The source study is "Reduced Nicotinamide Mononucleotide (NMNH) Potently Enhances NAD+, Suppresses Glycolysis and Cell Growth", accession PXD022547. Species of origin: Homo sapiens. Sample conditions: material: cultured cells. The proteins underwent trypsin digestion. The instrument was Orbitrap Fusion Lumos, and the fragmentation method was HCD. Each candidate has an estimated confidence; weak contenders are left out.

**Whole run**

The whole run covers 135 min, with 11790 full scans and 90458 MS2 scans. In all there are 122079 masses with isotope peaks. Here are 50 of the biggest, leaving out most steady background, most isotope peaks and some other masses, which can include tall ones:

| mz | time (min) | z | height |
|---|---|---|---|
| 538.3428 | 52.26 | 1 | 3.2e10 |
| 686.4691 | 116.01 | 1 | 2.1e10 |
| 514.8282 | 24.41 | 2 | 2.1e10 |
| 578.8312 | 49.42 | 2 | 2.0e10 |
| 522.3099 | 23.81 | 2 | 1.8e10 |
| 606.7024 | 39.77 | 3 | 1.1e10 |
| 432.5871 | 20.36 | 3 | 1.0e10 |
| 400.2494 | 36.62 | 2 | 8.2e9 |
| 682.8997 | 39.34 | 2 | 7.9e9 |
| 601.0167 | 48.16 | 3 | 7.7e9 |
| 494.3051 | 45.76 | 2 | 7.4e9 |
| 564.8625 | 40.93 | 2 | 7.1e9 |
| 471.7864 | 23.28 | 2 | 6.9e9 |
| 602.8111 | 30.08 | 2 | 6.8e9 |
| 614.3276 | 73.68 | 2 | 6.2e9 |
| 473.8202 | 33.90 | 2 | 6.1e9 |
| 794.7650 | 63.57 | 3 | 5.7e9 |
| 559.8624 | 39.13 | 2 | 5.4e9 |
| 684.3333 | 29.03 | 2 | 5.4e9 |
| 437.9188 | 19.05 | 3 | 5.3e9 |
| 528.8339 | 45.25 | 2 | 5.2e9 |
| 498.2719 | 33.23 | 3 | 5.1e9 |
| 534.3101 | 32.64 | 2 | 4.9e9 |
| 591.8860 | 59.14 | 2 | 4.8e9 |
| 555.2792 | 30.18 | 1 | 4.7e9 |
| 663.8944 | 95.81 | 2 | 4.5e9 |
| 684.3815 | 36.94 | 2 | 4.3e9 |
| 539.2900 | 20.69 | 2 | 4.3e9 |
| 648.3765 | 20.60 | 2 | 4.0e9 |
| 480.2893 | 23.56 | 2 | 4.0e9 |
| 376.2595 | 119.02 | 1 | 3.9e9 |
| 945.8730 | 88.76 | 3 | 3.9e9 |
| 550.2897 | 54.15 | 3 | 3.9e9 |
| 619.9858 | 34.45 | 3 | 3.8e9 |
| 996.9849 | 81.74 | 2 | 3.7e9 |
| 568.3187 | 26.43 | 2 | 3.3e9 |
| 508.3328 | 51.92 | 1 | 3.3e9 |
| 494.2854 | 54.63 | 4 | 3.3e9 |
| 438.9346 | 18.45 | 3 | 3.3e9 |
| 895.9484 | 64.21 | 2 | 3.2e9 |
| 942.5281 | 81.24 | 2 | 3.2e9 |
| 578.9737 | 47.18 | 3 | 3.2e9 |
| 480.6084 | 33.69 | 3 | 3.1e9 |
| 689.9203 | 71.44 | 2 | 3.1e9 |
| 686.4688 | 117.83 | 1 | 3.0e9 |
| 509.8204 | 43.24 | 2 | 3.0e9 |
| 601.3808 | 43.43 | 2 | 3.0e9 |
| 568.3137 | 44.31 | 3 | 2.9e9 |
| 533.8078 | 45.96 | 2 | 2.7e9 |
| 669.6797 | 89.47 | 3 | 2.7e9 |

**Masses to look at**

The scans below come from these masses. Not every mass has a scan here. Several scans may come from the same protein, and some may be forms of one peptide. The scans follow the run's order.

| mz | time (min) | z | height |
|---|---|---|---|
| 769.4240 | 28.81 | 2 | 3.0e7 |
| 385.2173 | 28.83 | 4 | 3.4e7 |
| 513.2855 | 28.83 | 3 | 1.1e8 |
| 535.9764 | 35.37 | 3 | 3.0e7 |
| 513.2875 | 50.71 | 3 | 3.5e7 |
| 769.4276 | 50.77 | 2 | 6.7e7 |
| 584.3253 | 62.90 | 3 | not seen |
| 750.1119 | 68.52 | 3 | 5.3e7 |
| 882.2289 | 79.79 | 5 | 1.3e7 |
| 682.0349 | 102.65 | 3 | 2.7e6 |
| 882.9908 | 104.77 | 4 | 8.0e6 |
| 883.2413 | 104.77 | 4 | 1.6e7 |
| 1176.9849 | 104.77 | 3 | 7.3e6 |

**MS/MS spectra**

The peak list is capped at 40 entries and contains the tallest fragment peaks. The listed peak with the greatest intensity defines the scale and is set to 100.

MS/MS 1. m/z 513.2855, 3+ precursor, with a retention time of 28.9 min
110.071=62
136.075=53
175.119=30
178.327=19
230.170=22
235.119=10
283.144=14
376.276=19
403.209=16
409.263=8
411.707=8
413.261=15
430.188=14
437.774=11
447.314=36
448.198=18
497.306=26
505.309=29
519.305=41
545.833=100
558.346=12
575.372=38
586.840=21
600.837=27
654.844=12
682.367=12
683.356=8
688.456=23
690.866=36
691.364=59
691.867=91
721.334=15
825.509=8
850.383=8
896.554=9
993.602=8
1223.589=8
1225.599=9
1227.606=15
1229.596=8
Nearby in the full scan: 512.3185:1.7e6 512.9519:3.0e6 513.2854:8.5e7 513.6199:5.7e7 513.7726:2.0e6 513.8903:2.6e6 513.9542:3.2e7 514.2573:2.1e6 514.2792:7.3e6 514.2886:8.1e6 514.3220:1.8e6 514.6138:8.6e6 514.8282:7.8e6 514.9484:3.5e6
Proposed peptide: [+229.1629]-TK[+229.1629]EGYYYR
How sure: 99%
Source protein: Asparagine synthetase [glutamine-hydrolyzing] (ASNS, P08243)
Peak identities:
110.071=62 "unknown"
136.075=53 "Y immonium"
175.119=30 "y1"
178.327=19 "unknown"
230.170=22 "tag ion"
235.119=10 "unknown"
283.144=14 "unknown"
376.276=19 "unknown"
403.209=16 "unknown"
409.263=8 "b3²⁺"
411.707=8 "unknown"
413.261=15 "unknown"
430.188=14 "unknown"
437.774=11 "b4²⁺"
447.314=36 "unknown"
448.198=18 "unknown"
497.306=26 "unknown"
505.309=29 "unknown"
519.305=41 "b5²⁺"
545.833=100 "unknown"
558.346=12 "unknown"
575.372=38 "unknown"
586.840=21 "unknown"
600.837=27 "b6²⁺"
654.844=12 "unknown"
682.367=12 "b7²⁺"
683.356=8 "unknown"
688.456=23 "unknown"
690.866=36 "unknown"
691.364=59 "unknown"
691.867=91 "unknown"
721.334=15 "y5"
825.509=8 "unknown"
850.383=8 "unknown"
896.554=9 "unknown"
993.602=8 "unknown"
1223.589=8 "unknown"
1225.599=9 "unknown"
1227.606=15 "unknown"
1229.596=8 "unknown"

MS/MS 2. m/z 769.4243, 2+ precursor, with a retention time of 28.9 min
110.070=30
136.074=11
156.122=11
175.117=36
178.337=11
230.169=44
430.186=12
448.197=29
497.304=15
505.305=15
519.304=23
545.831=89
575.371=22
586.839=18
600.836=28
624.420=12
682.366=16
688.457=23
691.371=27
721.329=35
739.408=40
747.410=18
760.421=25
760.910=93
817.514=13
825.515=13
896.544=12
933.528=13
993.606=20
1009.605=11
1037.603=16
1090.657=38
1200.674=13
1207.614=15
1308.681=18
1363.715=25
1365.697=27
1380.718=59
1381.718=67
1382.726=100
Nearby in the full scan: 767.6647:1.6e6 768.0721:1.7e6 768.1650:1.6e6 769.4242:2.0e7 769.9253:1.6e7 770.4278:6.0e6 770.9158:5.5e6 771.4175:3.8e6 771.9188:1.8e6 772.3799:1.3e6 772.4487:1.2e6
The same neutral mass as scan 1, at another charge and at about the same time. Recurring here: that scan's b5²⁺, b6²⁺, b7²⁺, y1 and y5.
Proposed peptide: [+229.1629]-TK[+229.1629]EGYYYR
How sure: 98%
Source protein: Asparagine synthetase [glutamine-hydrolyzing] (ASNS, P08243)
Peak identities:
110.070=30 "unknown"
136.074=11 "Y immonium"
156.122=11 "unknown"
175.117=36 "y1"
178.337=11 "unknown"
230.169=44 "tag ion"
430.186=12 "unknown"
448.197=29 "unknown"
497.304=15 "unknown"
505.305=15 "unknown"
519.304=23 "b5²⁺"
545.831=89 "unknown"
575.371=22 "unknown"
586.839=18 "unknown"
600.836=28 "b6²⁺"
624.420=12 "unknown"
682.366=16 "b7²⁺"
688.457=23 "unknown"
691.371=27 "unknown"
721.329=35 "y5"
739.408=40 "unknown"
747.410=18 "unknown"
760.421=25 "p-H2O²⁺"
760.910=93 "p-NH3²⁺"
817.514=13 "b3"
825.515=13 "unknown"
896.544=12 "unknown"
933.528=13 "unknown"
993.606=20 "unknown"
1009.605=11 "a5"
1037.603=16 "b5"
1090.657=38 "unknown"
1200.674=13 "b6"
1207.614=15 "y7"
1308.681=18 "unknown"
1363.715=25 "b7"
1365.697=27 "unknown"
1380.718=59 "unknown"
1381.718=67 "unknown"
1382.726=100 "unknown"

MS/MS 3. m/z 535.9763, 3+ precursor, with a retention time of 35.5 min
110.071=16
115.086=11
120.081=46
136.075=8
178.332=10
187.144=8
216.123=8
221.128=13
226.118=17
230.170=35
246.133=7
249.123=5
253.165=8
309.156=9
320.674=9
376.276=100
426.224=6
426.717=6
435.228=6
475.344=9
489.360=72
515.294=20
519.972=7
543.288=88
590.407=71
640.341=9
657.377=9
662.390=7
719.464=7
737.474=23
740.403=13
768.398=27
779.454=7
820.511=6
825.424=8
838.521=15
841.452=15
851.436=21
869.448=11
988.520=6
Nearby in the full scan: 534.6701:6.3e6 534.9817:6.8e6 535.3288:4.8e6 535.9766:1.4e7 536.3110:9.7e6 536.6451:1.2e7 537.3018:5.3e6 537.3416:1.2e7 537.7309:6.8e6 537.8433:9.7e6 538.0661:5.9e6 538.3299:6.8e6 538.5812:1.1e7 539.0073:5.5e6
Proposed peptide: LRSGEPQTFTLK[+229.1629]
How sure: 99%
Source protein: Integrin beta-1 (ITGB1, P05556)
Peak identities:
110.071=16 "unknown"
115.086=11 "unknown"
120.081=46 "F immonium"
136.075=8 "unknown"
178.332=10 "unknown"
187.144=8 "unknown"
216.123=8 "unknown"
221.128=13 "internal TF-CO"
226.118=17 "internal PQ"
230.170=35 "tag ion"
246.133=7 "unknown"
249.123=5 "internal TF"
253.165=8 "b2-NH3"
309.156=9 "unknown"
320.674=9 "b6²⁺"
376.276=100 "y1"
426.224=6 "b8-H2O²⁺"
426.717=6 "b8-NH3²⁺"
435.228=6 "b8²⁺"
475.344=9 "unknown"
489.360=72 "y2"
515.294=20 "a5"
519.972=7 "unknown"
543.288=88 "b5"
590.407=71 "y3"
640.341=9 "b6"
657.377=9 "unknown"
662.390=7 "unknown"
719.464=7 "y4-H2O"
737.474=23 "y4"
740.403=13 "a7"
768.398=27 "b7"
779.454=7 "unknown"
820.511=6 "y5-H2O"
825.424=8 "unknown"
838.521=15 "y5"
841.452=15 "a8"
851.436=21 "b8-H2O"
869.448=11 "b8"
988.520=6 "unknown"

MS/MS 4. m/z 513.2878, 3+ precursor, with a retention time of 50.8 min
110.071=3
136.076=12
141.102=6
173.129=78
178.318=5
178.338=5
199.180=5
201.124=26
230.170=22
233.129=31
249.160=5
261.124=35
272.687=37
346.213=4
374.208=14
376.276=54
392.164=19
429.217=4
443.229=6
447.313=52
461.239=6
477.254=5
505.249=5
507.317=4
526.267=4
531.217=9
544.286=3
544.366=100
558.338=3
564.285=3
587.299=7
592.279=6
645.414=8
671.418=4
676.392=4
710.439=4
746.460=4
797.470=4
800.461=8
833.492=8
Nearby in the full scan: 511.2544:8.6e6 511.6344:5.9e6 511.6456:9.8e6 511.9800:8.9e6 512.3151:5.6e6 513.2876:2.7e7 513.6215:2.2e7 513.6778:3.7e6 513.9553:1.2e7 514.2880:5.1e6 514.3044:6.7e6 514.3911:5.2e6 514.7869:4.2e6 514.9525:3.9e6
Proposed peptide: TVMPYISTTPAK[+229.1629]
How sure: 99%
Source protein: Integrin beta-1 (ITGB1, P05556)
Peak identities:
110.071=3 "unknown"
136.076=12 "Y immonium"
141.102=6 "unknown"
173.129=78 "a2"
178.318=5 "unknown"
178.338=5 "unknown"
199.180=5 "unknown"
201.124=26 "b2"
230.170=22 "tag ion"
233.129=31 "internal PY-CO"
249.160=5 "unknown"
261.124=35 "internal PY"
272.687=37 "y3²⁺"
346.213=4 "unknown"
374.208=14 "internal PYI"
376.276=54 "y1"
392.164=19 "internal MPY"
429.217=4 "b4"
443.229=6 "unknown"
447.313=52 "y2"
461.239=6 "internal PYIS"
477.254=5 "unknown"
505.249=5 "internal MPYI"
507.317=4 "unknown"
526.267=4 "unknown"
531.217=9 "unknown"
544.286=3 "unknown"
544.366=100 "y3"
558.338=3 "unknown"
564.285=3 "a5"
587.299=7 "unknown"
592.279=6 "b5"
645.414=8 "y4"
671.418=4 "unknown"
676.392=4 "unknown"
710.439=4 "unknown"
746.460=4 "y5"
797.470=4 "unknown"
800.461=8 "unknown"
833.492=8 "y6"

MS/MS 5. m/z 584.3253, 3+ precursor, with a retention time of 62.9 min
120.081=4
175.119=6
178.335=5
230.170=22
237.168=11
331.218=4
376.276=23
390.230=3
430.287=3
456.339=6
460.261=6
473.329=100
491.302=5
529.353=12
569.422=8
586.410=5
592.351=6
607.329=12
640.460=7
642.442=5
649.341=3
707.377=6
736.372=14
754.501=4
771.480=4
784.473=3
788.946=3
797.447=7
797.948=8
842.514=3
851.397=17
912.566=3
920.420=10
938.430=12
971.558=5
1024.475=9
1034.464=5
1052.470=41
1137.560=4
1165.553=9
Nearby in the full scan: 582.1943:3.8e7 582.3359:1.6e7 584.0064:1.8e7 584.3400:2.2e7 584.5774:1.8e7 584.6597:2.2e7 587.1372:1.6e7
Proposed peptide: [+229.1629]-ETFEDSNLIPK[+229.1629]
How sure: 98%
Source protein: Asparagine synthetase [glutamine-hydrolyzing] (ASNS, P08243)
Peak identities:
120.081=4 "F immonium"
175.119=6 "unknown"
178.335=5 "unknown"
230.170=22 "tag ion"
237.168=11 "y2²⁺"
331.218=4 "a1"
376.276=23 "y1"
390.230=3 "unknown"
430.287=3 "unknown"
456.339=6 "unknown"
460.261=6 "b2"
473.329=100 "y2"
491.302=5 "unknown"
529.353=12 "unknown"
569.422=8 "unknown"
586.410=5 "y3"
592.351=6 "unknown"
607.329=12 "b3"
640.460=7 "unknown"
642.442=5 "unknown"
649.341=3 "unknown"
707.377=6 "unknown"
736.372=14 "b4"
754.501=4 "unknown"
771.480=4 "unknown"
784.473=3 "unknown"
788.946=3 "unknown"
797.447=7 "unknown"
797.948=8 "unknown"
842.514=3 "unknown"
851.397=17 "b5"
912.566=3 "unknown"
920.420=10 "b6-H2O"
938.430=12 "b6"
971.558=5 "unknown"
1024.475=9 "a7"
1034.464=5 "b7-H2O"
1052.470=41 "b7"
1137.560=4 "a8"
1165.553=9 "b8"

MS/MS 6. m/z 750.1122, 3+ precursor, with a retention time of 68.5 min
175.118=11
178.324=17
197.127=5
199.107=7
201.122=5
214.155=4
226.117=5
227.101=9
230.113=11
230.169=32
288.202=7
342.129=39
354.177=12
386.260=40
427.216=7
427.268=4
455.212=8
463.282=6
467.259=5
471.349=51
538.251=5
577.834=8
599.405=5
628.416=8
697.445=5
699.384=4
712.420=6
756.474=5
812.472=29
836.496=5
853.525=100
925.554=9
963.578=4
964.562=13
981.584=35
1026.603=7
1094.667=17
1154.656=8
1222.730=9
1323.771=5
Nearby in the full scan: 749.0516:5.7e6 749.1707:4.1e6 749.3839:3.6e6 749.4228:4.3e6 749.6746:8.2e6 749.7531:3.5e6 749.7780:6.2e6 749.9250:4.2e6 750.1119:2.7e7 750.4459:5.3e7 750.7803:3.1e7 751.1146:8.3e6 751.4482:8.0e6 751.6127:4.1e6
Proposed peptide: LK[+229.1629]PEDITQIQPQQLVLR
How sure: 99%
Source protein: Integrin beta-1 (ITGB1, P05556)
Peak identities:
175.118=11 "y1"
178.324=17 "unknown"
197.127=5 "unknown"
199.107=7 "internal PE-CO"
201.122=5 "unknown"
214.155=4 "unknown"
226.117=5 "internal QP"
227.101=9 "internal PE"
230.113=11 "internal TQ"
230.169=32 "tag ion"
288.202=7 "y2"
342.129=39 "internal PED"
354.177=12 "internal QPQ"
386.260=40 "unknown"
427.216=7 "unknown"
427.268=4 "y7²⁺"
455.212=8 "internal PEDI"
463.282=6 "b6²⁺"
467.259=5 "internal QIQP"
471.349=51 "b2"
538.251=5 "unknown"
577.834=8 "b8²⁺"
599.405=5 "unknown"
628.416=8 "y5"
697.445=5 "b4"
699.384=4 "internal K[+229.1629]PED"
712.420=6 "y16³⁺"
756.474=5 "y6"
812.472=29 "b5"
836.496=5 "y7-NH3"
853.525=100 "y7"
925.554=9 "b6"
963.578=4 "unknown"
964.562=13 "y8-NH3"
981.584=35 "y8"
1026.603=7 "b7"
1094.667=17 "y9"
1154.656=8 "b8"
1222.730=9 "y10"
1323.771=5 "y11"

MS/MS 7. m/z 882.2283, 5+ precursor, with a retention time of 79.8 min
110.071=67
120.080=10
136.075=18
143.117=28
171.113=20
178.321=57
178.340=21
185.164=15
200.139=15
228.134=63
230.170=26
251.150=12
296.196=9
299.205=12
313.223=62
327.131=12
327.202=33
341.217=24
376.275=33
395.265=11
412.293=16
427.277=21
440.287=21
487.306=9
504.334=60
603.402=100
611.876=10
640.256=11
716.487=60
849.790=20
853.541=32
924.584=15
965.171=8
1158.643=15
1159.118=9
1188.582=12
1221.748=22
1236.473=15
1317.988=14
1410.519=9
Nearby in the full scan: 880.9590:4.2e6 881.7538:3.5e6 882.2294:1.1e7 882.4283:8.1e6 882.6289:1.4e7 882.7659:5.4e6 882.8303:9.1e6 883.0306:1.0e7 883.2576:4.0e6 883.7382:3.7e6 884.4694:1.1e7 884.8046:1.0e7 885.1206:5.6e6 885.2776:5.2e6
Proposed peptide: LGGIVLPNDGQC[+57.0215]HLENNMYTMSHYYDYPSIAHLVQK[+229.1629]
How sure: 90%
Source protein: Integrin beta-1 (ITGB1, P05556)
Peak identities:
110.071=67 "H immonium"
120.080=10 "unknown"
136.075=18 "Y immonium"
143.117=28 "a2"
171.113=20 "b2"
178.321=57 "unknown"
178.340=21 "unknown"
185.164=15 "unknown"
200.139=15 "a3"
228.134=63 "b3"
230.170=26 "tag ion"
251.150=12 "internal HL"
296.196=9 "unknown"
299.205=12 "unknown"
313.223=62 "a4"
327.131=12 "internal YY"
327.202=33 "internal GGIV"
341.217=24 "b4"
376.275=33 "y1"
395.265=11 "unknown"
412.293=16 "a5"
427.277=21 "y5²⁺"
440.287=21 "b5"
487.306=9 "y2-NH3"
504.334=60 "y2"
603.402=100 "y3"
611.876=10 "unknown"
640.256=11 "unknown"
716.487=60 "y4"
849.790=20 "unknown"
853.541=32 "y5"
924.584=15 "y6"
965.171=8 "unknown"
1158.643=15 "unknown"
1159.118=9 "unknown"
1188.582=12 "unknown"
1221.748=22 "y9"
1236.473=15 "unknown"
1317.988=14 "unknown"
1410.519=9 "unknown"

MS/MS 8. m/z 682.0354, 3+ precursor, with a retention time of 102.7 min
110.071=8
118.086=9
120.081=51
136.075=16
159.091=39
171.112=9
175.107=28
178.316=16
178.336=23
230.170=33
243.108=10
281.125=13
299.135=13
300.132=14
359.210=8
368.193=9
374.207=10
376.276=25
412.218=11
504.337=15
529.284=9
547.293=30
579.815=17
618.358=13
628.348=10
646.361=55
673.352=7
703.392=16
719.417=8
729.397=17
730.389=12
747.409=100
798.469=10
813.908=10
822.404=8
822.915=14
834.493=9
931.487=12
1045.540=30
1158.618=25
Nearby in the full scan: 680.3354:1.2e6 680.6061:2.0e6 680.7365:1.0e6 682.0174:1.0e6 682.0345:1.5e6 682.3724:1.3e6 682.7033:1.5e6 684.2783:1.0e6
Proposed peptide: [+229.1629]-ETSVTPSNLWGGQGLLGV
How sure: 99%
Source protein: Golgi reassembly-stacking protein 2 (GORASP2, Q9H8Y8)
Peak identities:
110.071=8 "unknown"
118.086=9 "y1"
120.081=51 "unknown"
136.075=16 "unknown"
159.091=39 "W immonium"
171.112=9 "internal GL"
175.107=28 "y2"
178.316=16 "unknown"
178.336=23 "unknown"
230.170=33 "tag ion"
243.108=10 "internal GGQ"
281.125=13 "internal PSN-H2O"
299.135=13 "internal PSN"
300.132=14 "internal GGQG"
359.210=8 "b1"
368.193=9 "unknown"
374.207=10 "unknown"
376.276=25 "unknown"
412.218=11 "internal PSNL"
504.337=15 "unknown"
529.284=9 "b3-H2O"
547.293=30 "b3"
579.815=17 "unknown"
618.358=13 "unknown"
628.348=10 "b4-H2O"
646.361=55 "b4"
673.352=7 "unknown"
703.392=16 "unknown"
719.417=8 "a5"
729.397=17 "b5-H2O"
730.389=12 "unknown"
747.409=100 "b5"
798.469=10 "unknown"
813.908=10 "unknown"
822.404=8 "unknown"
822.915=14 "unknown"
834.493=9 "unknown"
931.487=12 "b7"
1045.540=30 "b8"
1158.618=25 "b9"

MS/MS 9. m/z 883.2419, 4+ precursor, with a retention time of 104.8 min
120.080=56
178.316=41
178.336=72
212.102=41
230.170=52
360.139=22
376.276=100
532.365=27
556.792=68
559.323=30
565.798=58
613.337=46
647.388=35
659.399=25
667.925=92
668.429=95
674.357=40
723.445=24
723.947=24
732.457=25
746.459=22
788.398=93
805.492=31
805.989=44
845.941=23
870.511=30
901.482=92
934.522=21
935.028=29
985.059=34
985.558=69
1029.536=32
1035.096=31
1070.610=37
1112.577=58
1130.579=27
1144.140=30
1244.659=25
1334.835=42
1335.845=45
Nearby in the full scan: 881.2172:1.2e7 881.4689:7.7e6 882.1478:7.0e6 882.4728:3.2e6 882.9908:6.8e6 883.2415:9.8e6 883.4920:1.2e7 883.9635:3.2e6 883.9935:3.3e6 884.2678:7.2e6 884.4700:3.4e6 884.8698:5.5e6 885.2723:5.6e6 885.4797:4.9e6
Proposed peptide: [+229.1629]-LSEN[+0.9840]NIQTIFAVTEEFQPVYK[+229.1629]ELK[+229.1629] isolated at M+1
How sure: 65%
Source protein: Integrin beta-1 (ITGB1, P05556), if the peptide is right
Peak identities:
120.080=56 "F immonium"
178.316=41 "unknown"
178.336=72 "unknown"
212.102=41 "unknown"
230.170=52 "tag ion"
360.139=22 "internal TEE"
376.276=100 "y1"
532.365=27 "unknown"
556.792=68 "unknown"
559.323=30 "b3"
565.798=58 "unknown"
613.337=46 "unknown"
647.388=35 "unknown"
659.399=25 "unknown"
667.925=92 "y7²⁺"
668.429=95 "y7²⁺ isotope"
674.357=40 "b4"
723.445=24 "y8-NH3²⁺"
723.947=24 "y8-NH3²⁺ isotope"
732.457=25 "unknown"
746.459=22 "unknown"
788.398=93 "b5"
805.492=31 "y9²⁺"
805.989=44 "y9²⁺ isotope"
845.941=23 "unknown"
870.511=30 "unknown"
901.482=92 "b6"
934.522=21 "y11²⁺"
935.028=29 "y11²⁺ isotope"
985.059=34 "y12²⁺"
985.558=69 "y12²⁺ isotope"
1029.536=32 "b7"
1035.096=31 "unknown"
1070.610=37 "unknown"
1112.577=58 "b8-H2O"
1130.579=27 "b8"
1144.140=30 "unknown"
1244.659=25 "unknown"
1334.835=42 "y7"
1335.845=45 "y7 isotope"

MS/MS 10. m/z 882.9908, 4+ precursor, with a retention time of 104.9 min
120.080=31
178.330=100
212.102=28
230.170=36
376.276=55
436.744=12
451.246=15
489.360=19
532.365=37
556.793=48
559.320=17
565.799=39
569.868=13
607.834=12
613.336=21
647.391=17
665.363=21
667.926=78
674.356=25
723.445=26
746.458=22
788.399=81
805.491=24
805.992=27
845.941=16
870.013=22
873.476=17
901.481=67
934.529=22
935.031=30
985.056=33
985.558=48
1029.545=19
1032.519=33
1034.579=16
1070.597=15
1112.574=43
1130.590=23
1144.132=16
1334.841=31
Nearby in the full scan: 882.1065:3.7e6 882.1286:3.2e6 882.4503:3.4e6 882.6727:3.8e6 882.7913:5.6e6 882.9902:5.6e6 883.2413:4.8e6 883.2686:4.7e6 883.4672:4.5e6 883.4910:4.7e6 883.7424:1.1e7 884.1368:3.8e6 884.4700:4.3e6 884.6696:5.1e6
Proposed peptide: [+229.1629]-LSEN[+0.9840]NIQTIFAVTEEFQPVYK[+229.1629]ELK[+229.1629]
How sure: 95%
Source protein: Integrin beta-1 (ITGB1, P05556)
Peak identities:
120.080=31 "F immonium"
178.330=100 "unknown"
212.102=28 "unknown"
230.170=36 "tag ion"
376.276=55 "y1"
436.744=12 "unknown"
451.246=15 "unknown"
489.360=19 "y2"
532.365=37 "unknown"
556.793=48 "unknown"
559.320=17 "unknown"
565.799=39 "unknown"
569.868=13 "y5²⁺"
607.834=12 "unknown"
613.336=21 "unknown"
647.391=17 "unknown"
665.363=21 "unknown"
667.926=78 "y7²⁺"
674.356=25 "b4"
723.445=26 "y8-NH3²⁺"
746.458=22 "unknown"
788.399=81 "b5"
805.491=24 "y9²⁺"
805.992=27 "y9²⁺ isotope"
845.941=16 "unknown"
870.013=22 "y10²⁺"
873.476=17 "unknown"
901.481=67 "b6"
934.529=22 "y11²⁺"
935.031=30 "y11²⁺ isotope"
985.056=33 "y12²⁺"
985.558=48 "y12²⁺ isotope"
1029.545=19 "b7"
1032.519=33 "unknown"
1034.579=16 "unknown"
1070.597=15 "unknown"
1112.574=43 "b8-H2O"
1130.590=23 "b8"
1144.132=16 "unknown"
1334.841=31 "y7"

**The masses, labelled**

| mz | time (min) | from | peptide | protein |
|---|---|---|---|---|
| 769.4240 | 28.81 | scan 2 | [+229.1629]-TK[+229.1629]EGYYYR | ASNS |
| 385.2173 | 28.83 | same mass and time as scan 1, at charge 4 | [+229.1629]-TK[+229.1629]EGYYYR | ASNS |
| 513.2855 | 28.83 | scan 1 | [+229.1629]-TK[+229.1629]EGYYYR | ASNS |
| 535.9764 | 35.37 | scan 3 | LRSGEPQTFTLK[+229.1629] | ITGB1 |
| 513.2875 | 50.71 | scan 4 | TVMPYISTTPAK[+229.1629] | ITGB1 |
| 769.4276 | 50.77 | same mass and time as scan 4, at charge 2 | TVMPYISTTPAK[+229.1629] | ITGB1 |
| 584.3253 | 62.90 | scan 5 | [+229.1629]-ETFEDSNLIPK[+229.1629] | ASNS |
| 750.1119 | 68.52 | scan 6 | LK[+229.1629]PEDITQIQPQQLVLR | ITGB1 |
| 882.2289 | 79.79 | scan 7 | LGGIVLPNDGQC[+57.0215]HLENNMYTMSHYYDYPSIAHLVQK[+229.1629] | ITGB1 |
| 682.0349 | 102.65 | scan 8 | [+229.1629]-ETSVTPSNLWGGQGLLGV | GORASP2 |
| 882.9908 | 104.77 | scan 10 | [+229.1629]-LSEN[+0.9840]NIQTIFAVTEEFQPVYK[+229.1629]ELK[+229.1629] | ITGB1 |
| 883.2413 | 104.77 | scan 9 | [+229.1629]-LSEN[+0.9840]NIQTIFAVTEEFQPVYK[+229.1629]ELK[+229.1629] isolated at M+1 (uncertain) | ITGB1, if the peptide is right |
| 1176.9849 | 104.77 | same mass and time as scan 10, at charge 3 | [+229.1629]-LSEN[+0.9840]NIQTIFAVTEEFQPVYK[+229.1629]ELK[+229.1629] | ITGB1 |

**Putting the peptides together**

- Scans 1, 2 and 5: 2 peptides of Asparagine synthetase [glutamine-hydrolyzing] (ASNS, P08243). These scans cover residues 450-460 and 512-519 of its 561 residues.
- Scans 3, 4, 6, 7 and 10: 5 peptides of Integrin beta-1 (ITGB1, P05556). These scans cover residues 106-134, 191-202 and 290-349 of its 798 residues. Scan 9 may belong here too.